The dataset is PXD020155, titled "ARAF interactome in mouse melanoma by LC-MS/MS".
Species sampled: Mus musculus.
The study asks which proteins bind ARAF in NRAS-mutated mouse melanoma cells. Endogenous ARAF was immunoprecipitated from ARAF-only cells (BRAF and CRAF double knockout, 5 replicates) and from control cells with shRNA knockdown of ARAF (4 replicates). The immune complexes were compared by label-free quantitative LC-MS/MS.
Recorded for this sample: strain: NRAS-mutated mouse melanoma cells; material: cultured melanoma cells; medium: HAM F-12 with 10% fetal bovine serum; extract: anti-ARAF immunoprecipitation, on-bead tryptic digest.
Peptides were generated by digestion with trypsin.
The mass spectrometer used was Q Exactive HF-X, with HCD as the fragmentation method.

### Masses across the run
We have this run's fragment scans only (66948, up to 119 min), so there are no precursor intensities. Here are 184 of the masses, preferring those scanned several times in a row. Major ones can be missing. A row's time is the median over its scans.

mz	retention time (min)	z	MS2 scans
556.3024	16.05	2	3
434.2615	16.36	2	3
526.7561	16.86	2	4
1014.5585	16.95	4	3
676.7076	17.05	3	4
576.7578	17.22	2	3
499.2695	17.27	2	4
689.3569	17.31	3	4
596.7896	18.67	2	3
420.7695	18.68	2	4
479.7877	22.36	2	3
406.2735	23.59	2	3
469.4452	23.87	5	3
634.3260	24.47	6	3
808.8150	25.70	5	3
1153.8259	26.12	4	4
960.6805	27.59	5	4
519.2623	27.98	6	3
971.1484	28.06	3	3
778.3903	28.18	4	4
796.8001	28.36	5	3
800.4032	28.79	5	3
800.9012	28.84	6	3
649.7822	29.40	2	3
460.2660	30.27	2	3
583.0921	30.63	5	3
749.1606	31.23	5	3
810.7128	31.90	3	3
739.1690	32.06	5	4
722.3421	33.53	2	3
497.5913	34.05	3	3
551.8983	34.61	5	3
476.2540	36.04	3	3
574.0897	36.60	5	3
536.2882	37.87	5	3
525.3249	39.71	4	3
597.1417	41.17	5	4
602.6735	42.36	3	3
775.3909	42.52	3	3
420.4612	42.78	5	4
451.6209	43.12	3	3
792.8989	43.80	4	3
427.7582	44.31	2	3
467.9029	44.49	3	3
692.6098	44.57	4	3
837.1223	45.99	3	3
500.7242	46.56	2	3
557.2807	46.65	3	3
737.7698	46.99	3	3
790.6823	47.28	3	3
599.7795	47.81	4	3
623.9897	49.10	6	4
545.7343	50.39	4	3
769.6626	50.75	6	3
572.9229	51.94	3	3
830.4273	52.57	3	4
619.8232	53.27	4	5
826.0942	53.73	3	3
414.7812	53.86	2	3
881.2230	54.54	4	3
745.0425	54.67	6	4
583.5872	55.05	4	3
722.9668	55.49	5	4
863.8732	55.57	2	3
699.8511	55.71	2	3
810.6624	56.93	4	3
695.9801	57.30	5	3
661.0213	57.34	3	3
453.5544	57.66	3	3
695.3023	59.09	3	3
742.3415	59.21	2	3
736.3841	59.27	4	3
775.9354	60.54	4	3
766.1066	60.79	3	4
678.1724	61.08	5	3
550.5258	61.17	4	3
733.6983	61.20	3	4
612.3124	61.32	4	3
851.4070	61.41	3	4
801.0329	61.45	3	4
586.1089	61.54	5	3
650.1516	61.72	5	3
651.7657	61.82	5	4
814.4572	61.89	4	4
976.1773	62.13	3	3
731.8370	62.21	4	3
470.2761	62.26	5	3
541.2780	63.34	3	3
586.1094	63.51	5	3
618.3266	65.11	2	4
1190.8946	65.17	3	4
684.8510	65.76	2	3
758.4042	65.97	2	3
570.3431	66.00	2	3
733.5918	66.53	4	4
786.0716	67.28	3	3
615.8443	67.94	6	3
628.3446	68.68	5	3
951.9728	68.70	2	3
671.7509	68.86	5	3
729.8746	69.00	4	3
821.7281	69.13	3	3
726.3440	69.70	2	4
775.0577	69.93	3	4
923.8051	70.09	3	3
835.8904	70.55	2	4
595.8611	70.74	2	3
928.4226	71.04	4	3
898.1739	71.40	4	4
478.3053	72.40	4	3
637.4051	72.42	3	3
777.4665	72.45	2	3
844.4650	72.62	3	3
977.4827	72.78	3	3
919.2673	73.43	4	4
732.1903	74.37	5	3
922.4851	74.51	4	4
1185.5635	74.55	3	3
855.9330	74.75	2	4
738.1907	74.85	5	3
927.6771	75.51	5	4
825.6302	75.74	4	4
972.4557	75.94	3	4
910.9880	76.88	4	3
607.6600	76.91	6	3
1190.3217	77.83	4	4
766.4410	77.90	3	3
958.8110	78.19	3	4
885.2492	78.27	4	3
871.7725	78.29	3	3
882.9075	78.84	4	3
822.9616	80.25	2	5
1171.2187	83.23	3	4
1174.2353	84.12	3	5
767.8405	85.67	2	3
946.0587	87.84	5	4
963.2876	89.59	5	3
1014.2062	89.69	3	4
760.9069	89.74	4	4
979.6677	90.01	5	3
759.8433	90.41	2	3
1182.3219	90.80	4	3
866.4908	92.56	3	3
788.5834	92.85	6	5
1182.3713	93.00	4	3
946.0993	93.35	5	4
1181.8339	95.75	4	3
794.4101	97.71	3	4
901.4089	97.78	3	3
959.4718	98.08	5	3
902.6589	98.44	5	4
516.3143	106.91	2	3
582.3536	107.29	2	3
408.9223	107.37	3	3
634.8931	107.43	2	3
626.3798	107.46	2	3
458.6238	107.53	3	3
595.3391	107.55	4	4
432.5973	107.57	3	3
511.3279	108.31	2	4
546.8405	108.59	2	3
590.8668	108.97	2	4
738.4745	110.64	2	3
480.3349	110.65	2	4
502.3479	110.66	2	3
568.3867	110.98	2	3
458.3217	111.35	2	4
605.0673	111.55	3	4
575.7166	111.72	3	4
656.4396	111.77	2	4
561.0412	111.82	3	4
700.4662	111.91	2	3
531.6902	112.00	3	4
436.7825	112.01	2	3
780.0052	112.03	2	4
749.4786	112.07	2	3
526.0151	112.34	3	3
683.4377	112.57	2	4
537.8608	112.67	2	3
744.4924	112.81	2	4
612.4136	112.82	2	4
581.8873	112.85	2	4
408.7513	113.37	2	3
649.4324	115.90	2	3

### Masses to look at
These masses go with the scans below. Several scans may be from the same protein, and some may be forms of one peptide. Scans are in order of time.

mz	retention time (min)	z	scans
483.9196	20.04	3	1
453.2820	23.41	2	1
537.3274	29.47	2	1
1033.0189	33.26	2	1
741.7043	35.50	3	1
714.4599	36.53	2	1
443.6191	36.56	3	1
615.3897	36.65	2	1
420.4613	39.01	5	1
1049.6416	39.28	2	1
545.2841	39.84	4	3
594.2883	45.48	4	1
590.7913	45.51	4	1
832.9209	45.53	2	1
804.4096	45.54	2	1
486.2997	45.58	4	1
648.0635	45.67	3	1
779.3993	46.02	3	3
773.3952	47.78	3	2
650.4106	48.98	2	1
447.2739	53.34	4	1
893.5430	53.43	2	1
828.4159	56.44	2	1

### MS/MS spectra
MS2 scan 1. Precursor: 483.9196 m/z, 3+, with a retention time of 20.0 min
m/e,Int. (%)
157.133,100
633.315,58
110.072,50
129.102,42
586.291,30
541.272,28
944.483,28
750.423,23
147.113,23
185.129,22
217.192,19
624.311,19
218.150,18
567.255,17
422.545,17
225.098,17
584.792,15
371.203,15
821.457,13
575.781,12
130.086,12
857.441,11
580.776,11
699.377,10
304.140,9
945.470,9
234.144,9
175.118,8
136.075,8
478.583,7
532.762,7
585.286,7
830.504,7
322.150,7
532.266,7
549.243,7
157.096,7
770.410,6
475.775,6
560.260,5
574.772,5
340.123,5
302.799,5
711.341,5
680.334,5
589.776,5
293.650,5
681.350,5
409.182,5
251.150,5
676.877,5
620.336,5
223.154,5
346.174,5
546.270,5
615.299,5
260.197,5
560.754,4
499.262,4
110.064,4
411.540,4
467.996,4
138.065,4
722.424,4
Putative peptide: ALPSHSSAISQHSK [99%]
From: Alpha-ketoglutarate dehydrogenase component 4 (Kgd4, Q9CQX8)
Fragment assignments: immonium H = 110.072; y(1)-H2O = 129.102; y(1)-NH3 = 130.086; y(1) = 147.113; a(2) = 157.133; b(2) = 185.129; int(SH) = 225.098; y(2) = 234.144; y(5)²⁺ = 293.650; int(PSH-H2O) = 304.140; int(PSH) = 322.150; y(3) = 371.203; int(PSHS) = 409.182; y(12)³⁺ = 422.545; y(4) = 499.262; y(10)-H2O²⁺ = 532.266; y(10)-NH3²⁺ = 532.762; y(10)²⁺ = 541.272; int(PSHSSA) = 567.255; y(11)-H2O²⁺ = 575.781; y(11)²⁺ = 584.792; y(5) = 586.291; y(12)-H2O²⁺ = 624.311; y(12)²⁺ = 633.315; b(7) = 680.334; y(13)-NH3²⁺ = 681.350; y(6) = 699.377; y(7) = 770.410; y(8) = 857.441; y(9) = 944.483

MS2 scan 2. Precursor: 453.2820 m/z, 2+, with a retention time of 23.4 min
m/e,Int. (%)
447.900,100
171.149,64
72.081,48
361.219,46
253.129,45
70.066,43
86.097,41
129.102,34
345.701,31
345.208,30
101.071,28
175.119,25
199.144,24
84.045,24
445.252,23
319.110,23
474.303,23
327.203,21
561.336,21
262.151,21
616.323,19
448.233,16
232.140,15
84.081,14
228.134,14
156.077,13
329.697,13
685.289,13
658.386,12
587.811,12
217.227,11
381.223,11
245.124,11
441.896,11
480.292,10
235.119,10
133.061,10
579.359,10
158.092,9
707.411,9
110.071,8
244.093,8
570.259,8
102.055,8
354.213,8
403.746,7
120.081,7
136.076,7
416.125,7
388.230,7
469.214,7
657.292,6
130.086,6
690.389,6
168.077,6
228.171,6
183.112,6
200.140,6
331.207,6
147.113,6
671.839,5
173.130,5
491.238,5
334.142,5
Putative peptide: VVQVVKPH [99%]
From: Alpha-ketoglutarate dehydrogenase component 4 (Kgd4, Q9CQX8)
Fragment assignments: immonium P = 70.066; immonium V = 72.081; immonium Q-NH3 = 84.045; immonium K-NH3 = 84.081; immonium Q = 101.071; immonium H = 110.071; y(1) = 156.077; a(2) = 171.149; b(2) = 199.144; y(2)-H2O = 235.119; y(2) = 253.129; b(3) = 327.203; y(6)-NH3²⁺ = 345.701; y(6)²⁺ = 354.213; y(3) = 381.223; y(7)²⁺ = 403.746; y(4) = 480.292; y(5) = 579.359; y(6)-NH3 = 690.389

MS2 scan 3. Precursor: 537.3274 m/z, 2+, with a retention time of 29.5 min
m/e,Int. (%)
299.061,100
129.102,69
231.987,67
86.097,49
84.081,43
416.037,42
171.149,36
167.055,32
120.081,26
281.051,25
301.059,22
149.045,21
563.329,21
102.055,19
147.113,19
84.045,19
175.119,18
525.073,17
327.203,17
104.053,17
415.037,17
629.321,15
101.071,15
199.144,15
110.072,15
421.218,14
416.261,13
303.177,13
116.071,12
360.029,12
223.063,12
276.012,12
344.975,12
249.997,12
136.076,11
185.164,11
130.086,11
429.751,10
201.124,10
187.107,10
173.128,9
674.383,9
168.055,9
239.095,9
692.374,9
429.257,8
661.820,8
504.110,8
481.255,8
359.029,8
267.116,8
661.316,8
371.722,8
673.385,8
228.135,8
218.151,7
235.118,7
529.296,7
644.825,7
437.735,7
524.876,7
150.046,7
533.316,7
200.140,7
Putative peptide: VVQVVKPHAP [40%]
From: Alpha-ketoglutarate dehydrogenase component 4 (Kgd4, Q9CQX8), if the peptide is right
Fragment assignments: immonium Q-NH3 = 84.045; immonium K-NH3 = 84.081; immonium Q = 101.071; immonium H = 110.072; y(1) = 116.071; a(2) = 171.149; y(2) = 187.107; b(2) = 199.144; b(3) = 327.203; y(4) = 421.218

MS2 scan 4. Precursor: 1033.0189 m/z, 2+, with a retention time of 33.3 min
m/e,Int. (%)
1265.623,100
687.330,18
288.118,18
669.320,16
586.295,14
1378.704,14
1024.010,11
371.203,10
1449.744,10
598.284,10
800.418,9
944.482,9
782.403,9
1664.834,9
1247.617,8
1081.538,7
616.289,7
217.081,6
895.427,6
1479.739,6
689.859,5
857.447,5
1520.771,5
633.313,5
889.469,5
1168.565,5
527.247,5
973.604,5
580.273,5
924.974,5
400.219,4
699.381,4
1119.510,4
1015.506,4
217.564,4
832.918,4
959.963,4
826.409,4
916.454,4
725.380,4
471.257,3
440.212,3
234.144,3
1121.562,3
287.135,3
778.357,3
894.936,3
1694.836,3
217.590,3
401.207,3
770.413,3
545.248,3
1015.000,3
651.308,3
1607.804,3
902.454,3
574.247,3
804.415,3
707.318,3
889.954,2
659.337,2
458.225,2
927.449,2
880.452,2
Compared with scan 1, this peptide measures about 615.29 Da heavier. The peaks in common include scan 1's y(2), y(3), y(5), y(6), y(7), y(8), y(9) and y(12)²⁺. Shifted by that mass: scan 1's b(2) to 800.418 (b(9) here).
Putative peptide: SEALGSAALPSHSSAISQHSK [99%]
From: Alpha-ketoglutarate dehydrogenase component 4 (Kgd4, Q9CQX8)
Fragment assignments: b(2) = 217.081; y(2) = 234.144; int(GSAA) = 287.135; b(3) = 288.118; y(3) = 371.203; int(AISQ) = 400.219; b(4) = 401.207; b(5)-H2O = 440.212; b(5) = 458.225; b(6)-H2O = 527.247; b(6) = 545.248; y(5) = 586.295; b(7)-H2O = 598.284; b(7) = 616.289; y(12)²⁺ = 633.313; a(8) = 659.337; b(8)-H2O = 669.320; b(8) = 687.330; y(13)²⁺ = 689.859; y(6) = 699.381; y(14)²⁺ = 725.380; y(7) = 770.413; b(9)-H2O = 782.403; b(9) = 800.418; y(16)²⁺ = 804.415; y(17)²⁺ = 832.918; y(8) = 857.447; y(18)-H2O²⁺ = 880.452; y(18)²⁺ = 889.469; b(19)²⁺ = 916.454; y(19)²⁺ = 924.974; y(9)-NH3 = 927.449; y(9) = 944.482; b(20)²⁺ = 959.963; precursor-H2O²⁺ = 1024.010; y(10) = 1081.538; b(12) = 1121.562; y(11) = 1168.565; y(12)-H2O = 1247.617; y(12) = 1265.623; y(13) = 1378.704; y(14) = 1449.744; b(16) = 1479.739; y(15) = 1520.771; y(16) = 1607.804; y(17) = 1664.834; b(18) = 1694.836

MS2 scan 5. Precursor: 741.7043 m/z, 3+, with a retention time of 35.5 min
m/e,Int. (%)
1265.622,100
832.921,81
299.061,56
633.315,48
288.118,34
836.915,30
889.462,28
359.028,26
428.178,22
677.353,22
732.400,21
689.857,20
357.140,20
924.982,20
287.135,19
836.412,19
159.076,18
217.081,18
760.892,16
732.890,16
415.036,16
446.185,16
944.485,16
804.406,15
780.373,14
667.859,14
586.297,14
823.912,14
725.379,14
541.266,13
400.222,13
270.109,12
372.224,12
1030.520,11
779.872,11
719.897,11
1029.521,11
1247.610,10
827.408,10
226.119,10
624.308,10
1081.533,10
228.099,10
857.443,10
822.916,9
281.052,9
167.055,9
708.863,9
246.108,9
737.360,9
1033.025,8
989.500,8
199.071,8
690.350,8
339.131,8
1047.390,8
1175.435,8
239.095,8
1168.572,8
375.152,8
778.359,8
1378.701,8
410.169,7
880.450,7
Relative to scan 4, this peptide measures about 158.07 Da heavier. Shared peaks include that scan's y(12)²⁺, y(13), y(13)²⁺, y(14)²⁺, y(16)²⁺, y(17)²⁺, y(18)²⁺ and y(19)²⁺. Moved by the same mass: that scan's b(2) to 375.152 (b(4) here), b(3) to 446.185 (b(5) here).
Putative peptide: SASEALGSAALPSHSSAISQHSK [99%]
From: Alpha-ketoglutarate dehydrogenase component 4 (Kgd4, Q9CQX8)
Fragment assignments: b(2) = 159.076; int(SE-H2O) = 199.071; int(SE) = 217.081; b(3)-H2O = 228.099; b(3) = 246.108; int(ASE-H2O) = 270.109; int(GSAA) = 287.135; int(ASE) = 288.118; b(4)-H2O = 357.140; b(4) = 375.152; b(5)-H2O = 428.178; b(5) = 446.185; y(10)²⁺ = 541.266; y(5) = 586.297; y(12)-H2O²⁺ = 624.308; y(12)²⁺ = 633.315; y(13)²⁺ = 689.857; y(14)²⁺ = 725.379; y(15)²⁺ = 760.892; y(16)²⁺ = 804.406; y(17)-H2O²⁺ = 823.912; y(17)²⁺ = 832.921; y(8) = 857.443; y(18)-H2O²⁺ = 880.450; y(18)²⁺ = 889.462; y(19)²⁺ = 924.982; y(9) = 944.485; y(20)²⁺ = 989.500; y(21)²⁺ = 1033.025; y(10) = 1081.533; y(11) = 1168.572; y(12)-H2O = 1247.610; y(12) = 1265.622; y(13) = 1378.701

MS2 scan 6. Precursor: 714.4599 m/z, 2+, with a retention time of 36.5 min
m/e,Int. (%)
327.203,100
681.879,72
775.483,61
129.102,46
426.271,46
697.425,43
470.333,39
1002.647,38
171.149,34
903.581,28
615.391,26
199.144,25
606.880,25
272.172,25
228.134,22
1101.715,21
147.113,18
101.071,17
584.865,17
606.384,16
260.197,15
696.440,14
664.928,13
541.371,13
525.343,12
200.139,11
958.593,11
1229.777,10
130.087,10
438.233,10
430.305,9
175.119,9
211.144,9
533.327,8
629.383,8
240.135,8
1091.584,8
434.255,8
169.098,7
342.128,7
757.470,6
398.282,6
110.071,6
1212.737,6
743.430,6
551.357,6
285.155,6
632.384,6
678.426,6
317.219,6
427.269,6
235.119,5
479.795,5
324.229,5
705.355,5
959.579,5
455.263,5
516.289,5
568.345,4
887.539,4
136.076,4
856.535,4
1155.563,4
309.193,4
Against scan 2, this peptide measures about 522.36 Da heavier. Shared peaks include scan 2's b(2) and b(3). Moved by the same mass: scan 2's y(1) to 678.426 (y(6) here), y(2) to 775.483 (y(7) here), y(3) to 903.581 (y(8) here), y(4) to 1002.647 (y(9) here), y(5) to 1101.715 (y(10) here).
Putative peptide: VVQVVKPHAPLIK [99%]
From: Alpha-ketoglutarate dehydrogenase component 4 (Kgd4, Q9CQX8)
Fragment assignments: immonium Q = 101.071; immonium H = 110.071; y(1)-H2O = 129.102; y(1)-NH3 = 130.087; y(1) = 147.113; int(AP) = 169.098; a(2) = 171.149; b(2) = 199.144; int(VQ-CO) = 200.139; int(PL) = 211.144; int(VQ) = 228.134; int(PH) = 235.119; y(2) = 260.197; b(3)-H2O = 309.193; int(PLI) = 324.229; b(3) = 327.203; b(4) = 426.271; y(4) = 470.333; b(9)²⁺ = 479.795; b(5) = 525.343; y(5) = 541.371; y(10)²⁺ = 551.357; b(11)²⁺ = 584.865; y(11)-NH3²⁺ = 606.880; y(11)²⁺ = 615.391; y(12)²⁺ = 664.928; y(6) = 678.426; y(7) = 775.483; b(8) = 887.539; y(8) = 903.581; b(9) = 958.593; y(9) = 1002.647; y(10) = 1101.715; y(11)-NH3 = 1212.737; y(11) = 1229.777

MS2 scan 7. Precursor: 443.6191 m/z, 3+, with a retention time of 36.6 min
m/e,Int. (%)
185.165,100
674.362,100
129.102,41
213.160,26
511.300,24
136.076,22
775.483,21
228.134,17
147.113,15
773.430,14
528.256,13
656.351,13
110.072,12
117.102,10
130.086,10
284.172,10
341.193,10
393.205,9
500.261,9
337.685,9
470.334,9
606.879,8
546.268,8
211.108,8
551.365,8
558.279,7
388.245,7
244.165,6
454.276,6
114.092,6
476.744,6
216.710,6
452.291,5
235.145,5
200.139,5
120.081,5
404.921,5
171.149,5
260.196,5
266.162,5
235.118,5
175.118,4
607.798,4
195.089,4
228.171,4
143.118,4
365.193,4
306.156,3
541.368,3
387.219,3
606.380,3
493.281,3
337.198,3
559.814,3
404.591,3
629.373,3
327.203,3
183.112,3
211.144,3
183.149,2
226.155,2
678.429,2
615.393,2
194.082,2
Relative to scan 6, the neutral mass is about 99.07 Da lighter. Recurring here: scan 6's y(1), y(2), y(4), y(5), y(6), y(7), y(10)²⁺ and y(11)²⁺. Shifted by that mass: that scan's b(3) to 228.134 (b(2) here), b(4) to 327.203 (b(3) here).
Putative peptide: VQVVKPHAPLIK [99%]
From: Alpha-ketoglutarate dehydrogenase component 4 (Kgd4, Q9CQX8)
Fragment assignments: immonium H = 110.072; y(1)-H2O = 129.102; y(1)-NH3 = 130.086; y(1) = 147.113; a(2) = 200.139; b(2)-NH3 = 211.108; b(2) = 228.134; y(2) = 260.196; int(PHA) = 306.156; b(3) = 327.203; y(7)²⁺ = 388.245; y(8)²⁺ = 452.291; y(4) = 470.334; y(5) = 541.368; y(10)²⁺ = 551.365; y(11)-NH3²⁺ = 606.879; y(11)²⁺ = 615.393; int(PHAPLI) = 629.373; y(6) = 678.429; y(7) = 775.483

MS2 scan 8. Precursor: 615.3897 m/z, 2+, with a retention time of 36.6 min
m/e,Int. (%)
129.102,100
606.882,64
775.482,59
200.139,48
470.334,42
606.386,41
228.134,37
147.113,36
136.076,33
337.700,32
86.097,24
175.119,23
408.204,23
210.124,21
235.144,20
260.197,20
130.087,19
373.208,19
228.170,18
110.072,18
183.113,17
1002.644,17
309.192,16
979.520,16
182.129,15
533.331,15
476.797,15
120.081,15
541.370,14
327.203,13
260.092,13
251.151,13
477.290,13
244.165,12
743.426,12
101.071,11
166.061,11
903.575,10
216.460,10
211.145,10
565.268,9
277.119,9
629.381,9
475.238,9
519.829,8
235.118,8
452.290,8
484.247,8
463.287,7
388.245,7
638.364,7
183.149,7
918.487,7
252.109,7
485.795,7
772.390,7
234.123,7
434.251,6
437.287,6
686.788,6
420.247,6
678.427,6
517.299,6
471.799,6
Against scan 7, the neutral mass is about 99.07 Da lighter. The peaks in common include scan 7's y(1), y(2), y(4), y(5), y(6), y(7), y(7)²⁺ and y(8)²⁺. Moved by the same mass: scan 7's b(3) to 228.134 (b(2) here).
Putative peptide: QVVKPHAPLIK [99%]
From: Alpha-ketoglutarate dehydrogenase component 4 (Kgd4, Q9CQX8)
Fragment assignments: immonium L/I = 86.097; a(1) = 101.071; immonium H = 110.072; y(1)-H2O = 129.102; y(1)-NH3 = 130.087; y(1) = 147.113; int(PL-CO) = 183.149; a(2) = 200.139; b(2)-H2O = 210.124; int(PL) = 211.145; b(2) = 228.134; int(VK) = 228.170; int(PH) = 235.118; y(2) = 260.197; b(3)-H2O = 309.192; b(3) = 327.203; y(7)²⁺ = 388.245; b(8)-H2O²⁺ = 420.247; int(KPHA) = 434.251; b(4)-H2O = 437.287; y(8)²⁺ = 452.290; y(4) = 470.334; b(9)²⁺ = 485.795; b(10)-H2O²⁺ = 533.331; y(5) = 541.370; precursor-H2O²⁺ = 606.386; precursor-NH3²⁺ = 606.882; int(PHAPLI) = 629.381; y(6) = 678.427; b(7)-NH3 = 743.426; y(7) = 775.482; y(8) = 903.575; y(9) = 1002.644

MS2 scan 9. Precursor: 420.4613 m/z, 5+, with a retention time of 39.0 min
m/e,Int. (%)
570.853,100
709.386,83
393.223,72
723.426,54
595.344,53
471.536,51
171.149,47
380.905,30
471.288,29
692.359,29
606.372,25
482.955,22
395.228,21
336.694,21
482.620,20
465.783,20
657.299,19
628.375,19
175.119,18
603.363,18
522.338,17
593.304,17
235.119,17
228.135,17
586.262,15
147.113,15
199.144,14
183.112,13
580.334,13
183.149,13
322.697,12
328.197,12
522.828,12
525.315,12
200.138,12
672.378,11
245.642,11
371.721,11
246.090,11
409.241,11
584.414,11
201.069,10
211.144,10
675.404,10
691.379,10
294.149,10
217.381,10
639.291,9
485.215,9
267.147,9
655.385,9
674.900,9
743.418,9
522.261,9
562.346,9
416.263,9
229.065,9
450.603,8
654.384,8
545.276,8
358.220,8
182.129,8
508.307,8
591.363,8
Putative peptide: VVQVVKPHAPLIKFPNRR [99%]
From: Alpha-ketoglutarate dehydrogenase component 4 (Kgd4, Q9CQX8)
Fragment assignments: a(2) = 171.149; y(1) = 175.119; b(2) = 199.144; y(9)³⁺ = 380.905; y(6)²⁺ = 409.241; y(7)²⁺ = 465.783; y(12)³⁺ = 482.620; y(12)³⁺ M+1 = 482.955; b(5)-NH3 = 508.307; y(13)³⁺ = 525.315; y(9)²⁺ = 570.853; y(15)³⁺ = 591.363; y(10)²⁺ = 606.372; y(11)²⁺ = 674.900; y(11)²⁺ M+1 = 675.404; y(12)²⁺ = 723.426

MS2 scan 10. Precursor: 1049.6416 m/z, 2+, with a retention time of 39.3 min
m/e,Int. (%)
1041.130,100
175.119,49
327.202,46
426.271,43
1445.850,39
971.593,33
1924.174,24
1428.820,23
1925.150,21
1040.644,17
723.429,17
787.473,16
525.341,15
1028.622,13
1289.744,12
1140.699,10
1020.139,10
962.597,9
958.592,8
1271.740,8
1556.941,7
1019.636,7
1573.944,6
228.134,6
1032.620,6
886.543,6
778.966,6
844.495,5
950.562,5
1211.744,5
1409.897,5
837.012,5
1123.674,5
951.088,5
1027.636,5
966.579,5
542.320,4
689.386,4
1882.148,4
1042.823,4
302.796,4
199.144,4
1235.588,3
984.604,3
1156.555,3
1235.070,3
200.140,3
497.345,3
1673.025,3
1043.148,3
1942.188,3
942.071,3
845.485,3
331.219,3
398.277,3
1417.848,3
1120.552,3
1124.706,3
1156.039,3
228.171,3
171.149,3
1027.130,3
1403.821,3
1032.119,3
The same neutral mass as scan 9, at another charge and at about the same time. Recurring here: that scan's b(2), y(1) and y(12)²⁺.
Putative peptide: VVQVVKPHAPLIKFPNRR [99%]
From: Alpha-ketoglutarate dehydrogenase component 4 (Kgd4, Q9CQX8)
Fragment assignments: a(2) = 171.149; y(1) = 175.119; b(2) = 199.144; int(VQ-CO) = 200.140; int(VQ) = 228.134; int(VK) = 228.171; b(3) = 327.202; y(2) = 331.219; a(4) = 398.277; b(4) = 426.271; a(5) = 497.345; b(5) = 525.341; y(4) = 542.320; y(5) = 689.386; y(12)²⁺ = 723.429; y(13)-NH3²⁺ = 778.966; y(13)²⁺ = 787.473; y(14)²⁺ = 837.012; y(15)²⁺ = 886.543; y(16)-NH3²⁺ = 942.071; y(16)²⁺ = 950.562; b(9) = 958.592; b(17)²⁺ = 962.597; precursor-H2O²⁺ = 1040.644; precursor-NH3²⁺ = 1041.130; y(9)-NH3 = 1123.674; y(9) = 1140.699; y(10) = 1211.744; b(13) = 1409.897; y(12)-NH3 = 1428.820; y(12) = 1445.850; b(14) = 1556.941; y(13) = 1573.944; y(14) = 1673.025; b(17) = 1924.174

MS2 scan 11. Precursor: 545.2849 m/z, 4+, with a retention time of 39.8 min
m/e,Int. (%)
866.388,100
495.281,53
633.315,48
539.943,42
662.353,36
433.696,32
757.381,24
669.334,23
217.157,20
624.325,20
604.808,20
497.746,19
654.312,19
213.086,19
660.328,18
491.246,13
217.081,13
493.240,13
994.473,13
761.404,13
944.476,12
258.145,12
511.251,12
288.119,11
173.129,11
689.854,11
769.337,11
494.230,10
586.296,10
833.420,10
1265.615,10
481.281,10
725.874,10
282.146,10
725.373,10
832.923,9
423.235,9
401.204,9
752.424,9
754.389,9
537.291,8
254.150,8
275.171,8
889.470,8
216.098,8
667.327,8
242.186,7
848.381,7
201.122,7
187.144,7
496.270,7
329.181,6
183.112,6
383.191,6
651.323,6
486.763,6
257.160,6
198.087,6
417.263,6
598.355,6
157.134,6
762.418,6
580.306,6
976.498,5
Relative to scan 4, the neutral mass is about 113.09 Da heavier. Shared peaks include that scan's y(5), y(9), y(12), y(12)²⁺, y(13)²⁺, y(14)²⁺, y(17)²⁺ and y(18)²⁺. Moved by the same mass: scan 4's b(3) to 401.204 (b(4) here).
Putative peptide: LSEALGSAALPSHSSAISQHSK [90%]
From: a variant or close relative of Alpha-ketoglutarate dehydrogenase component 4 (Kgd4, Q9CQX8)
Fragment assignments: a(2) = 173.129; b(2)-H2O = 183.112; b(2) = 201.122; b(4)-H2O = 383.191; b(4) = 401.204; b(5)-H2O = 496.270; y(5) = 586.296; y(12)²⁺ = 633.315; y(13)²⁺ = 689.854; y(14)²⁺ = 725.373; y(14)²⁺ M+1 = 725.874; y(17)²⁺ = 832.923; y(17)²⁺ M+1 = 833.420; y(18)²⁺ = 889.470; y(9) = 944.476; y(12) = 1265.615
Further peaks fit a co-eluting peptide: QGLETLKPDYSEQK/3 at m/z 545.95, with y(2) = 275.171; y(4) = 491.246; y(5) = 654.312; y(6) = 769.337; y(7) = 866.388

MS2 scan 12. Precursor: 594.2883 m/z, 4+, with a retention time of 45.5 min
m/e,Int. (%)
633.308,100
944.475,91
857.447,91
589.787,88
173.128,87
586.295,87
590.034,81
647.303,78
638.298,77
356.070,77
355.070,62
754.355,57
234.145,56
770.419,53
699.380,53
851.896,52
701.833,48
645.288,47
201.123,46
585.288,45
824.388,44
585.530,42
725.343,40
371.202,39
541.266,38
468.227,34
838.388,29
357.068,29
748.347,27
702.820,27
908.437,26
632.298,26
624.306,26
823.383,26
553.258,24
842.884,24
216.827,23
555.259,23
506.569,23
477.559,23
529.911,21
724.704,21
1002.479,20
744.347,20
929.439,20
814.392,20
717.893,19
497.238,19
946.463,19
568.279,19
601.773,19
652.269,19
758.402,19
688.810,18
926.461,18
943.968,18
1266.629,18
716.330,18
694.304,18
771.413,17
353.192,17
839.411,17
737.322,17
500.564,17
Putative peptide: not identified

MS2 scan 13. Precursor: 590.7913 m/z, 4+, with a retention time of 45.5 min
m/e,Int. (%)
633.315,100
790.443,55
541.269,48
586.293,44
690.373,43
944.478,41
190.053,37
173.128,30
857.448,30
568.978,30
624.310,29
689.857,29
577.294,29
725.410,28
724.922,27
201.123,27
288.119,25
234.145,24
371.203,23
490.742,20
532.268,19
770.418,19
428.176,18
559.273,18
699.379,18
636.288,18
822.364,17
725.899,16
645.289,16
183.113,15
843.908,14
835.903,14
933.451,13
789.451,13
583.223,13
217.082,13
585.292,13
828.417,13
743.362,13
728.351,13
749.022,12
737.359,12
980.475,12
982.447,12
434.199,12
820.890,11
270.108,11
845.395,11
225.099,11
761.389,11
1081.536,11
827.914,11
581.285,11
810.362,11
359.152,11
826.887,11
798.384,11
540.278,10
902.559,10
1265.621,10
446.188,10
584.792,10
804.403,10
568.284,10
Against scan 5, this peptide measures about 137.05 Da heavier. Recurring here: that scan's y(8), y(9), y(10), y(10)²⁺, y(12), y(12)²⁺, y(13)²⁺ and y(16)²⁺.
Putative peptide: LSASEALGSAALPSHSSAISQHSK + an aluminium ion in place of three protons (+23.958 Da) (site open) [90%]
From: Alpha-ketoglutarate dehydrogenase component 4 (Kgd4, Q9CQX8)
Fragment assignments: a(2) = 173.128; b(2)-H2O = 183.113; b(2) = 201.123; int(SH) = 225.099; y(2) = 234.145; y(3) = 371.203; y(10)-H2O²⁺ = 532.268; y(10)²⁺ = 541.269; y(5)-H2O = 568.284; y(11)²⁺ = 584.792; y(11)²⁺ M+1 = 585.292; y(5) = 586.293; y(12)-H2O²⁺ = 624.310; y(12)²⁺ = 633.315; y(13)²⁺ = 689.857; y(6) = 699.379; y(7) = 770.418; y(16)²⁺ = 804.403; b(9)-H2O = 822.364; y(8) = 857.448; y(9) = 944.478; b(11) = 982.447; y(10) = 1081.536; y(12) = 1265.621

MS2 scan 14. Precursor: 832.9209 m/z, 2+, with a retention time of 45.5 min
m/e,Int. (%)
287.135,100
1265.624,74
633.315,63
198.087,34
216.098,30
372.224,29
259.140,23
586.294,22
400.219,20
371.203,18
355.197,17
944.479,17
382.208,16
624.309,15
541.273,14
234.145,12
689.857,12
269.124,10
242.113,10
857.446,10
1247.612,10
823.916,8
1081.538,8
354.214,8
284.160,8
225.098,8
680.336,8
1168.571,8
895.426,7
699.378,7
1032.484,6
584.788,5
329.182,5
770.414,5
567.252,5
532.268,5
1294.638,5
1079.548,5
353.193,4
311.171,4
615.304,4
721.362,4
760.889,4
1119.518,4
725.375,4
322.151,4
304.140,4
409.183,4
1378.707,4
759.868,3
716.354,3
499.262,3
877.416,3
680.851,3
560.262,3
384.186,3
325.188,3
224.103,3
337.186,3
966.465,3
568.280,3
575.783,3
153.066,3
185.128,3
Relative to scan 1, this peptide measures about 215.09 Da heavier. Shared peaks include scan 1's y(5), y(6), y(7), y(8), y(9), y(10)²⁺, y(11)²⁺ and y(12)²⁺. Moved by the same mass: that scan's b(2) to 400.219 (b(5) here), b(7) to 895.426 (b(10) here).
Putative peptide: GSAALPSHSSAISQHSK [99%]
From: Alpha-ketoglutarate dehydrogenase component 4 (Kgd4, Q9CQX8)
Fragment assignments: int(AL) = 185.128; b(3)-H2O = 198.087; b(3) = 216.098; int(SH) = 225.098; y(2) = 234.145; a(4) = 259.140; b(4)-H2O = 269.124; b(4) = 287.135; int(PSH-H2O) = 304.140; int(ISQ-H2O) = 311.171; int(PSH) = 322.151; int(ISQ) = 329.182; y(3)-H2O = 353.193; y(3) = 371.203; a(5) = 372.224; b(5)-H2O = 382.208; b(5) = 400.219; int(PSHS) = 409.183; y(4) = 499.262; y(10)-H2O²⁺ = 532.268; y(10)²⁺ = 541.273; int(PSHSSA) = 567.252; y(5)-H2O = 568.280; y(11)-H2O²⁺ = 575.783; y(11)²⁺ = 584.788; y(5) = 586.294; y(12)-H2O²⁺ = 624.309; y(12)²⁺ = 633.315; y(13)-H2O²⁺ = 680.851; y(13)²⁺ = 689.857; y(6) = 699.378; b(15)²⁺ = 716.354; b(8) = 721.362; y(14)²⁺ = 725.375; b(16)²⁺ = 759.868; y(15)²⁺ = 760.889; y(7) = 770.414; precursor-H2O²⁺ = 823.916; y(8) = 857.446; b(10)-H2O = 877.416; b(10) = 895.426; y(9) = 944.479; b(11) = 966.465; b(12) = 1079.548; y(10) = 1081.538; y(11) = 1168.571; y(12)-H2O = 1247.612; y(12) = 1265.624; b(14) = 1294.638; y(13) = 1378.707

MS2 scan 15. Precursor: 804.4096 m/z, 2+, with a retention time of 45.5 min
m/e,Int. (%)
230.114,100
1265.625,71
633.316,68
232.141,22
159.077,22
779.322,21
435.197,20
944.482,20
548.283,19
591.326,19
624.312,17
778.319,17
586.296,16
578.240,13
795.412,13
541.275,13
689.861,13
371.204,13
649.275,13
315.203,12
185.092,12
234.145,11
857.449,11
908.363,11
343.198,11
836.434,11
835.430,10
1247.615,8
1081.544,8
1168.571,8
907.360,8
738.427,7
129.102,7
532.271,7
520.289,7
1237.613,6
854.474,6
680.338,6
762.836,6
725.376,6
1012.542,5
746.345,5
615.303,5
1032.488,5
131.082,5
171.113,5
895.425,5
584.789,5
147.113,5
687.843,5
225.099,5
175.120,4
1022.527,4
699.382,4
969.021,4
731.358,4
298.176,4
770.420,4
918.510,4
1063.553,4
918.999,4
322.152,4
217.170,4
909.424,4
Compared with scan 14, this peptide measures about 57.02 Da lighter. Shared peaks include that scan's y(10), y(10)²⁺, y(11), y(11)²⁺, y(12), y(12)²⁺, y(13)²⁺ and y(14)²⁺. Shifted by that mass: scan 14's b(3) to 159.077 (b(2) here), b(4) to 230.114 (b(3) here), b(5) to 343.198 (b(4) here), b(12) to 1022.527 (b(11) here), b(14) to 1237.613 (b(13) here).
Putative peptide: SAALPSHSSAISQHSK [99%]
From: Alpha-ketoglutarate dehydrogenase component 4 (Kgd4, Q9CQX8)
Fragment assignments: y(1)-H2O = 129.102; a(2) = 131.082; y(1) = 147.113; b(2) = 159.077; int(PS) = 185.092; int(SH) = 225.099; b(3) = 230.114; y(2) = 234.145; int(LPS) = 298.176; a(4) = 315.203; int(PSH) = 322.152; b(4) = 343.198; y(3) = 371.204; y(10)-H2O²⁺ = 532.271; y(10)²⁺ = 541.275; y(11)²⁺ = 584.789; y(5) = 586.296; y(12)-H2O²⁺ = 624.312; y(12)²⁺ = 633.316; b(14)²⁺ = 687.843; y(13)²⁺ = 689.861; y(6) = 699.382; y(14)²⁺ = 725.376; b(15)²⁺ = 731.358; y(7) = 770.420; precursor-H2O²⁺ = 795.412; y(8) = 857.449; y(9) = 944.482; b(11) = 1022.527; y(10) = 1081.544; y(11) = 1168.571; b(13) = 1237.613; y(12)-H2O = 1247.615; y(12) = 1265.625

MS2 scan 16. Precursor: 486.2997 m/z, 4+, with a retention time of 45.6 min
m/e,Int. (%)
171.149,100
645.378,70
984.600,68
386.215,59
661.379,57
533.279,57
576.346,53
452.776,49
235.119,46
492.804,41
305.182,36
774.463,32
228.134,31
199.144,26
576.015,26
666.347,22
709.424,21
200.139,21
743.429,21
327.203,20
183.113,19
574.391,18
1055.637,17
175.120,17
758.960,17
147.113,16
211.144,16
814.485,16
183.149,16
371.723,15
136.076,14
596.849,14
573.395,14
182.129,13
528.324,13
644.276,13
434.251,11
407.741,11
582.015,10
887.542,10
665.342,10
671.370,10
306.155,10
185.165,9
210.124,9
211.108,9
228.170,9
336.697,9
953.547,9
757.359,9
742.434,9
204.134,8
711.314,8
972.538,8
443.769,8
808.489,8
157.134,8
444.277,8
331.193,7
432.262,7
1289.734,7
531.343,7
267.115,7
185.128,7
Relative to scan 10, the neutral mass is about 156.10 Da lighter. Shared peaks include scan 10's b(2), b(3) and y(1). Shifted by that mass, divided by the ion's charge: that scan's y(4) to 386.215 (y(3) here), y(5) to 533.279 (y(4) here), y(9) to 984.600 (y(8) here), y(12)²⁺ to 645.378 (y(11)²⁺ here), y(13)²⁺ to 709.424 (y(12)²⁺ here).
Putative peptide: VVQVVKPHAPLIKFPNR [99%]
From: Alpha-ketoglutarate dehydrogenase component 4 (Kgd4, Q9CQX8)
Fragment assignments: a(2) = 171.149; y(1) = 175.120; int(PL-CO) = 183.149; b(2) = 199.144; int(VQ-CO) = 200.139; int(PL) = 211.144; int(VQ) = 228.134; int(VK) = 228.170; int(PH) = 235.119; int(PHA) = 306.155; b(3) = 327.203; y(5)²⁺ = 331.193; y(3) = 386.215; int(KPHA) = 434.251; b(8)²⁺ = 444.277; y(8)²⁺ = 492.804; b(10)²⁺ = 528.324; y(4) = 533.279; b(11)-NH3²⁺ = 576.346; y(15)³⁺ = 582.015; y(10)²⁺ = 596.849; y(11)²⁺ = 645.378; y(5) = 661.379; y(12)²⁺ = 709.424; y(13)²⁺ = 758.960; y(6) = 774.463; y(14)²⁺ = 808.489; b(8) = 887.542; y(8) = 984.600; b(10) = 1055.637

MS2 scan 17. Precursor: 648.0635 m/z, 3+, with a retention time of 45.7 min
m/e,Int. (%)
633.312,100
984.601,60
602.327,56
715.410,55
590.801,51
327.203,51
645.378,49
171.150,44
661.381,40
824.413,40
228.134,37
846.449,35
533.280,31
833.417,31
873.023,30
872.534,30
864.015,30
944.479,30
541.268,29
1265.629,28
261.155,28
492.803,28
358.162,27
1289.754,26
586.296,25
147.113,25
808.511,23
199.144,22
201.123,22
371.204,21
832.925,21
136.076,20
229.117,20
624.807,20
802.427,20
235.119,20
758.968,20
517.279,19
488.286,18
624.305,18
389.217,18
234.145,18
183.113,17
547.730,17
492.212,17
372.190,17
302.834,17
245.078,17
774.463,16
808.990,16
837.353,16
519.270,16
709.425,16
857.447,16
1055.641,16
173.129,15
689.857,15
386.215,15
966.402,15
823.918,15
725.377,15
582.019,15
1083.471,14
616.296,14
Same neutral mass as scan 16, at another charge and at about the same time. Shared peaks include that scan's y(4), y(5), y(6), y(8), y(8)²⁺, y(11)²⁺, y(12)²⁺ and y(15)³⁺.
Putative peptide: VVQVVKPHAPLIKFPNR [99%]
From: Alpha-ketoglutarate dehydrogenase component 4 (Kgd4, Q9CQX8)
Fragment assignments: a(2) = 171.150; b(2) = 199.144; b(3) = 327.203; y(3) = 386.215; y(8)²⁺ = 492.803; y(4) = 533.280; y(15)³⁺ = 582.019; y(11)²⁺ = 645.378; y(5) = 661.381; y(12)²⁺ = 709.425; y(6) = 774.463; y(15)-NH3²⁺ = 864.015; y(8) = 984.601; b(10) = 1055.641; y(11) = 1289.754
Further peaks fit a co-eluting peptide: M(+15.99)SMKEVDEQMLNVQNK/3 at m/z 647.30, with y(1) = 147.113; y(2) = 261.155; y(3) = 389.217; y(4) = 488.286; y(5) = 602.327; y(6) = 715.410; b(7) = 837.353; y(7) = 846.449

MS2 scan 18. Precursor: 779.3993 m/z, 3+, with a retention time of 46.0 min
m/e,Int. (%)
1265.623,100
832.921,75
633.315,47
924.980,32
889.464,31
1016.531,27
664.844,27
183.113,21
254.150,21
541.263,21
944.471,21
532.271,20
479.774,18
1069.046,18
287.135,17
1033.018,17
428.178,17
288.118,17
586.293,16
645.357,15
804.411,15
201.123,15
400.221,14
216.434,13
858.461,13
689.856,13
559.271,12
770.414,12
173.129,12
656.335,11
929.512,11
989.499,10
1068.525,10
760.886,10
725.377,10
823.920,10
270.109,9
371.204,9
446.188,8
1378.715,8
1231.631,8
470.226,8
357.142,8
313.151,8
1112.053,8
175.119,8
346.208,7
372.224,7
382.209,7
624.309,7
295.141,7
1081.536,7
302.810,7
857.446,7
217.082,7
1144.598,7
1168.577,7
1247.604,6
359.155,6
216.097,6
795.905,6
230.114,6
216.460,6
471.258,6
Against scan 13, this peptide measures about 23.96 Da lighter. Shared peaks include scan 13's y(7), y(8), y(9), y(10), y(12), y(12)²⁺, y(13)²⁺ and y(16)²⁺.
Putative peptide: LSASEALGSAALPSHSSAISQHSK [99%]
From: Alpha-ketoglutarate dehydrogenase component 4 (Kgd4, Q9CQX8)
Fragment assignments: a(2) = 173.129; b(2)-H2O = 183.113; b(2) = 201.123; int(SQ) = 216.097; int(SE) = 217.082; int(SAA) = 230.114; b(3)-H2O = 254.150; int(ASE-H2O) = 270.109; int(GSAA) = 287.135; int(ASE) = 288.118; int(ASEA) = 359.155; y(3) = 371.204; int(AISQ) = 400.221; b(5)-H2O = 470.226; y(10)-H2O²⁺ = 532.271; b(6) = 559.271; y(5) = 586.293; y(12)-H2O²⁺ = 624.309; y(12)²⁺ = 633.315; y(13)²⁺ = 689.856; y(14)²⁺ = 725.377; y(7) = 770.414; y(16)²⁺ = 804.411; y(17)-H2O²⁺ = 823.920; y(17)²⁺ = 832.921; y(8) = 857.446; y(18)²⁺ = 889.464; y(19)²⁺ = 924.980; y(9) = 944.471; y(20)²⁺ = 989.499; y(21)²⁺ = 1033.018; y(10) = 1081.536; y(23)²⁺ = 1112.053; y(11) = 1168.577; y(12)-H2O = 1247.604; y(12) = 1265.623; y(13) = 1378.715
Further peaks fit a co-eluting peptide: DDPSQSANVLGEAQK/2 at m/z 779.87, with y(3) = 346.208; y(6) = 645.357; y(8) = 858.461; y(10) = 1016.531; y(11) = 1144.598; y(12) = 1231.631

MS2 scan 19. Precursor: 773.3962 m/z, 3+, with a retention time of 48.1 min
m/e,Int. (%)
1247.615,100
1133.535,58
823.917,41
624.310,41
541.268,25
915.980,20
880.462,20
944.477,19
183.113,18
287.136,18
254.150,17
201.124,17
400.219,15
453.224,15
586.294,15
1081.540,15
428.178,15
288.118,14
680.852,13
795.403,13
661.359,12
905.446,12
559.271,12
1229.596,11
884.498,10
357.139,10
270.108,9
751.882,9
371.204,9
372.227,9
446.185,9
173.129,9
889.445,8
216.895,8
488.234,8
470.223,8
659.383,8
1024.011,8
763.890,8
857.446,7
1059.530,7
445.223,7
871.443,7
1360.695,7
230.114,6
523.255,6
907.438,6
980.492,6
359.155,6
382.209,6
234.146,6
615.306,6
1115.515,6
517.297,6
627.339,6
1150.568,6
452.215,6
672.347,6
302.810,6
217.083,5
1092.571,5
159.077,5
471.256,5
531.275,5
Compared with scan 18, the neutral mass is about 18.01 Da lighter. Shared peaks include that scan's b(2), b(6), y(3), y(5), y(8), y(9) and y(10). Moved by the same mass, divided by the ion's charge: that scan's y(11) to 1150.568, y(12) to 1247.615, y(12)²⁺ to 624.310, y(13) to 1360.695, y(13)²⁺ to 680.852.
Putative peptide: LSASEALGSAALPS(-18.01)HSSAISQHSK [90%]
From: Alpha-ketoglutarate dehydrogenase component 4 (Kgd4, Q9CQX8)
Fragment assignments: int(SA) = 159.077; a(2) = 173.129; b(2)-H2O = 183.113; b(2) = 201.124; int(SE) = 217.083; int(SAA) = 230.114; y(2) = 234.146; b(3)-H2O = 254.150; int(ASE-H2O) = 270.108; int(GSAA) = 287.136; int(ASE) = 288.118; int(ASEA) = 359.155; y(3) = 371.204; int(AISQ) = 400.219; b(5)-H2O = 470.223; b(5) = 488.234; a(6) = 531.275; y(10)²⁺ = 541.268; b(6) = 559.271; y(5) = 586.294; y(12)-H2O²⁺ = 615.306; y(12)²⁺ = 624.310; b(7) = 672.347; y(13)²⁺ = 680.852; y(15)²⁺ = 751.882; y(16)²⁺ = 795.403; y(17)²⁺ = 823.917; y(8) = 857.446; y(18)-H2O²⁺ = 871.443; y(18)²⁺ = 880.462; y(19)²⁺ = 915.980; y(9) = 944.477; y(20)²⁺ = 980.492; y(21)²⁺ = 1024.011; y(22)²⁺ = 1059.530; y(10) = 1081.540; y(11)-NH3 = 1133.535; y(11) = 1150.568; y(12)-H2O = 1229.596; y(12) = 1247.615; y(13) = 1360.695

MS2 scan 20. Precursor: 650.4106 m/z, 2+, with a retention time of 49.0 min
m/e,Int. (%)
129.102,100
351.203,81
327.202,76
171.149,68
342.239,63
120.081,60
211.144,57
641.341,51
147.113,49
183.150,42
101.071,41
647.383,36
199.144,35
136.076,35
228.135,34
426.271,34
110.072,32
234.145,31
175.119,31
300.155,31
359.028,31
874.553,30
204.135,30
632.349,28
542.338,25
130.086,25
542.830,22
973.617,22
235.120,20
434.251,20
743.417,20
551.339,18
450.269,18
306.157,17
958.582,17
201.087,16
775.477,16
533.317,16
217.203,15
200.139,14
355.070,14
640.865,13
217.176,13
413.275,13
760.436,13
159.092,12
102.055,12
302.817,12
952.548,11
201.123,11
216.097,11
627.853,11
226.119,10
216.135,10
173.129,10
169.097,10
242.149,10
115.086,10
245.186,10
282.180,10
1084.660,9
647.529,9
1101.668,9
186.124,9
Relative to scan 6, this peptide measures about 128.10 Da lighter. Shared peaks include scan 6's b(2), b(3), b(4) and b(9). Shifted by that mass: that scan's y(4) to 342.239 (y(3) here), y(5) to 413.275 (y(4) here), y(7) to 647.383 (y(6) here), y(8) to 775.477 (y(7) here), y(9) to 874.553 (y(8) here).
Putative peptide: VVQVVKPHAPLI [99%]
From: Alpha-ketoglutarate dehydrogenase component 4 (Kgd4, Q9CQX8)
Fragment assignments: immonium Q = 101.071; immonium H = 110.072; a(2) = 171.149; b(2) = 199.144; y(2) = 245.186; int(APL) = 282.180; int(PHA) = 306.157; b(3) = 327.202; y(3) = 342.239; y(4) = 413.275; b(4) = 426.271; int(KPHA) = 434.251; y(10)-NH3²⁺ = 542.830; y(10)²⁺ = 551.339; y(6) = 647.383; y(7) = 775.477; y(8) = 874.553; b(9) = 958.582; y(9) = 973.617; y(10)-NH3 = 1084.660; y(10) = 1101.668

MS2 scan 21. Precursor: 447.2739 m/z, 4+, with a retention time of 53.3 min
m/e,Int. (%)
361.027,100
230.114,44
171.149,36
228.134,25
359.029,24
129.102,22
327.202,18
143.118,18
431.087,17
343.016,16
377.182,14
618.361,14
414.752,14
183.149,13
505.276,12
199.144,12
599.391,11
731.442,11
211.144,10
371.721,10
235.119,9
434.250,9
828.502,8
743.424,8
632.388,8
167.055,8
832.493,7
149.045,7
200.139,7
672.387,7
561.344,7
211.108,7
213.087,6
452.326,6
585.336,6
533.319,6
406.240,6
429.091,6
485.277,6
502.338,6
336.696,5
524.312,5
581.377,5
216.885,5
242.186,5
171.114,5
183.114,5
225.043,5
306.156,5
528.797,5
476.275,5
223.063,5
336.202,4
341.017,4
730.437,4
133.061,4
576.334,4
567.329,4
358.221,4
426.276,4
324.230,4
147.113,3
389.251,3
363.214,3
Compared with scan 17, this peptide measures about 156.10 Da lighter. The peaks in common include that scan's b(2) and b(3). Shifted by that mass: scan 17's y(3) to 230.114 (y(2) here), y(4) to 377.182 (y(3) here), y(5) to 505.276 (y(4) here), y(6) to 618.361 (y(5) here), y(8) to 828.502 (y(7) here).
Putative peptide: VVQVVKPHAPLIKFPN [99%]
From: Alpha-ketoglutarate dehydrogenase component 4 (Kgd4, Q9CQX8)
Fragment assignments: y(1) = 133.061; a(2) = 171.149; b(2) = 199.144; y(2)-NH3 = 213.087; y(2) = 230.114; int(PHA) = 306.156; int(PLI) = 324.230; b(3) = 327.202; int(KPH) = 363.214; y(3) = 377.182; y(7)-NH3²⁺ = 406.240; y(7)²⁺ = 414.752; b(4) = 426.276; int(KPHA) = 434.250; int(PLIK) = 452.326; int(LIKF) = 502.338; y(4) = 505.276; y(10)²⁺ = 567.329; int(PLIKF) = 599.391; y(5) = 618.361; y(13)²⁺ = 730.437; y(6) = 731.442; y(7) = 828.502

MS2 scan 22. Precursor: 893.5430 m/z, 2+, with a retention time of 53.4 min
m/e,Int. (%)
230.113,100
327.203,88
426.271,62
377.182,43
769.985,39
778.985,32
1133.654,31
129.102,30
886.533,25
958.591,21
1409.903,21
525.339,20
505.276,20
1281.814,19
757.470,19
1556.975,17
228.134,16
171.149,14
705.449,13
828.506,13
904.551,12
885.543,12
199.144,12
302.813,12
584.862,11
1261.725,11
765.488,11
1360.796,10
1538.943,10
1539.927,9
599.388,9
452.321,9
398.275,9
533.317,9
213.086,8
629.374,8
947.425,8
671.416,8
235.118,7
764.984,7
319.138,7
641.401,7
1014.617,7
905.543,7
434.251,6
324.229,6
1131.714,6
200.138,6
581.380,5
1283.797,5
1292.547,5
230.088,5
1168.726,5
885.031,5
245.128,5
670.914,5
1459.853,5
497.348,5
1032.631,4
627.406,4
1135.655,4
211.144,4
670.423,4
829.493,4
Same neutral mass as scan 21, at another charge and at about the same time. The peaks in common include that scan's b(2), b(3), b(4), y(2), y(3), y(4) and y(7).
Putative peptide: VVQVVKPHAPLIKFPN [99%]
From: Alpha-ketoglutarate dehydrogenase component 4 (Kgd4, Q9CQX8)
Fragment assignments: a(2) = 171.149; b(2) = 199.144; int(VQ-CO) = 200.138; int(PL) = 211.144; y(2)-NH3 = 213.086; int(VQ) = 228.134; y(2) = 230.113; int(PH) = 235.118; int(FP) = 245.128; int(PLI) = 324.229; b(3) = 327.203; y(3) = 377.182; a(4) = 398.275; b(4) = 426.271; int(KPHA) = 434.251; int(PLIK) = 452.321; a(5) = 497.348; y(4) = 505.276; b(5) = 525.339; b(11)²⁺ = 584.862; int(PLIKF) = 599.388; int(PHAPLI) = 629.374; b(12)²⁺ = 641.401; b(13)²⁺ = 705.449; b(14)-H2O²⁺ = 769.985; b(14)²⁺ = 778.985; y(7) = 828.506; precursor-NH3²⁺ = 885.031; b(9) = 958.591; y(10) = 1133.654; b(11) = 1168.726; y(11) = 1261.725; b(12) = 1281.814; y(12) = 1360.796; b(13) = 1409.903; y(13) = 1459.853; b(14)-H2O = 1538.943; b(14)-NH3 = 1539.927; b(14) = 1556.975

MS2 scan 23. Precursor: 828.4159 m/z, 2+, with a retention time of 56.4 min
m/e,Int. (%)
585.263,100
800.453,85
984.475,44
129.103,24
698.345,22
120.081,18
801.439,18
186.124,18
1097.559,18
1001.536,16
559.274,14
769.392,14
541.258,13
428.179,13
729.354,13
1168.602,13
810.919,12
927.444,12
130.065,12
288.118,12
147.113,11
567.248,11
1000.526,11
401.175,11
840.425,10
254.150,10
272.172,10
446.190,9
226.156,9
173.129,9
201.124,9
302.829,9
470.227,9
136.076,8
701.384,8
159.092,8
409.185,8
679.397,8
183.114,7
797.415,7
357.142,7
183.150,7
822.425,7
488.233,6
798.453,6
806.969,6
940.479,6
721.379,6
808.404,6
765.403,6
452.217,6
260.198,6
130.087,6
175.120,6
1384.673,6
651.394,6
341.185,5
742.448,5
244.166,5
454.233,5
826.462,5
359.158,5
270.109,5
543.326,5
Relative to scan 18, this peptide measures about 680.36 Da lighter. The peaks in common include scan 18's b(2) and b(6). Moved by the same mass: that scan's y(10) to 401.175 (y(4) here), y(12) to 585.263 (y(6) here), y(13) to 698.345 (y(7) here).
Putative peptide: LSASEALGSAALPSHSSA [99%]
From: Alpha-ketoglutarate dehydrogenase component 4 (Kgd4, Q9CQX8)
Fragment assignments: a(2) = 173.129; b(2)-H2O = 183.114; b(2) = 201.124; a(3) = 244.166; b(3)-H2O = 254.150; int(ASE-H2O) = 270.109; int(ASE) = 288.118; b(4)-H2O = 341.185; int(ASEA) = 359.158; y(4) = 401.175; int(PSHS) = 409.185; b(5)-H2O = 470.227; b(5) = 488.233; b(6)-H2O = 541.258; b(6) = 559.274; y(6)-H2O = 567.248; y(6) = 585.263; y(7) = 698.345; y(8) = 769.392; y(9)-H2O = 822.425; y(9) = 840.425; y(10) = 927.444; b(11)-H2O = 940.479; y(11) = 984.475; y(12) = 1097.559; b(13) = 1168.602; y(15) = 1384.673

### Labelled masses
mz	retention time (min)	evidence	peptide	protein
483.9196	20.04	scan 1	ALPSHSSAISQHSK	Kgd4
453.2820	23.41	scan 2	VVQVVKPH	Kgd4
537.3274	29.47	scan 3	VVQVVKPHAP (only a guess)	Kgd4, if the peptide is right
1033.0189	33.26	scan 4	SEALGSAALPSHSSAISQHSK	Kgd4
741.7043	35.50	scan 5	SASEALGSAALPSHSSAISQHSK	Kgd4
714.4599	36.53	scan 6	VVQVVKPHAPLIK	Kgd4
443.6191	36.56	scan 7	VQVVKPHAPLIK	Kgd4
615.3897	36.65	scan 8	QVVKPHAPLIK	Kgd4
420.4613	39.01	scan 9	VVQVVKPHAPLIKFPNRR	Kgd4
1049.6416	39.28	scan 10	VVQVVKPHAPLIKFPNRR	Kgd4
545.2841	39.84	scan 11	LSEALGSAALPSHSSAISQHSK	a variant or close relative of Kgd4
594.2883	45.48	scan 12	unknown	-
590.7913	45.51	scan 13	LSASEALGSAALPSHSSAISQHSK and an aluminium ion in place of three protons (+23.958 Da), position not fixed by the fragments	Kgd4
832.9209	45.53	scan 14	GSAALPSHSSAISQHSK	Kgd4
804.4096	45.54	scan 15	SAALPSHSSAISQHSK	Kgd4
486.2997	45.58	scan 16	VVQVVKPHAPLIKFPNR	Kgd4
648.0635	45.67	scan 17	VVQVVKPHAPLIKFPNR	Kgd4
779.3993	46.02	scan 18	LSASEALGSAALPSHSSAISQHSK	Kgd4
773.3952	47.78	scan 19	LSASEALGSAALPS(-18.01)HSSAISQHSK	Kgd4
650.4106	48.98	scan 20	VVQVVKPHAPLI	Kgd4
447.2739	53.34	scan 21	VVQVVKPHAPLIKFPN	Kgd4
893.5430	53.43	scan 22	VVQVVKPHAPLIKFPN	Kgd4
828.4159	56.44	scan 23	LSASEALGSAALPSHSSA	Kgd4

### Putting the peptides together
- Scans 1, 2, 4, 5, 6, 7, 8, 9, 10, 11, 13, 14, 15, 16, 17, 18, 19, 20, 21, 22 and 23: 16 peptides of Alpha-ketoglutarate dehydrogenase component 4 (Kgd4, Q9CQX8) or of its close relatives. Scan 3 may belong here too.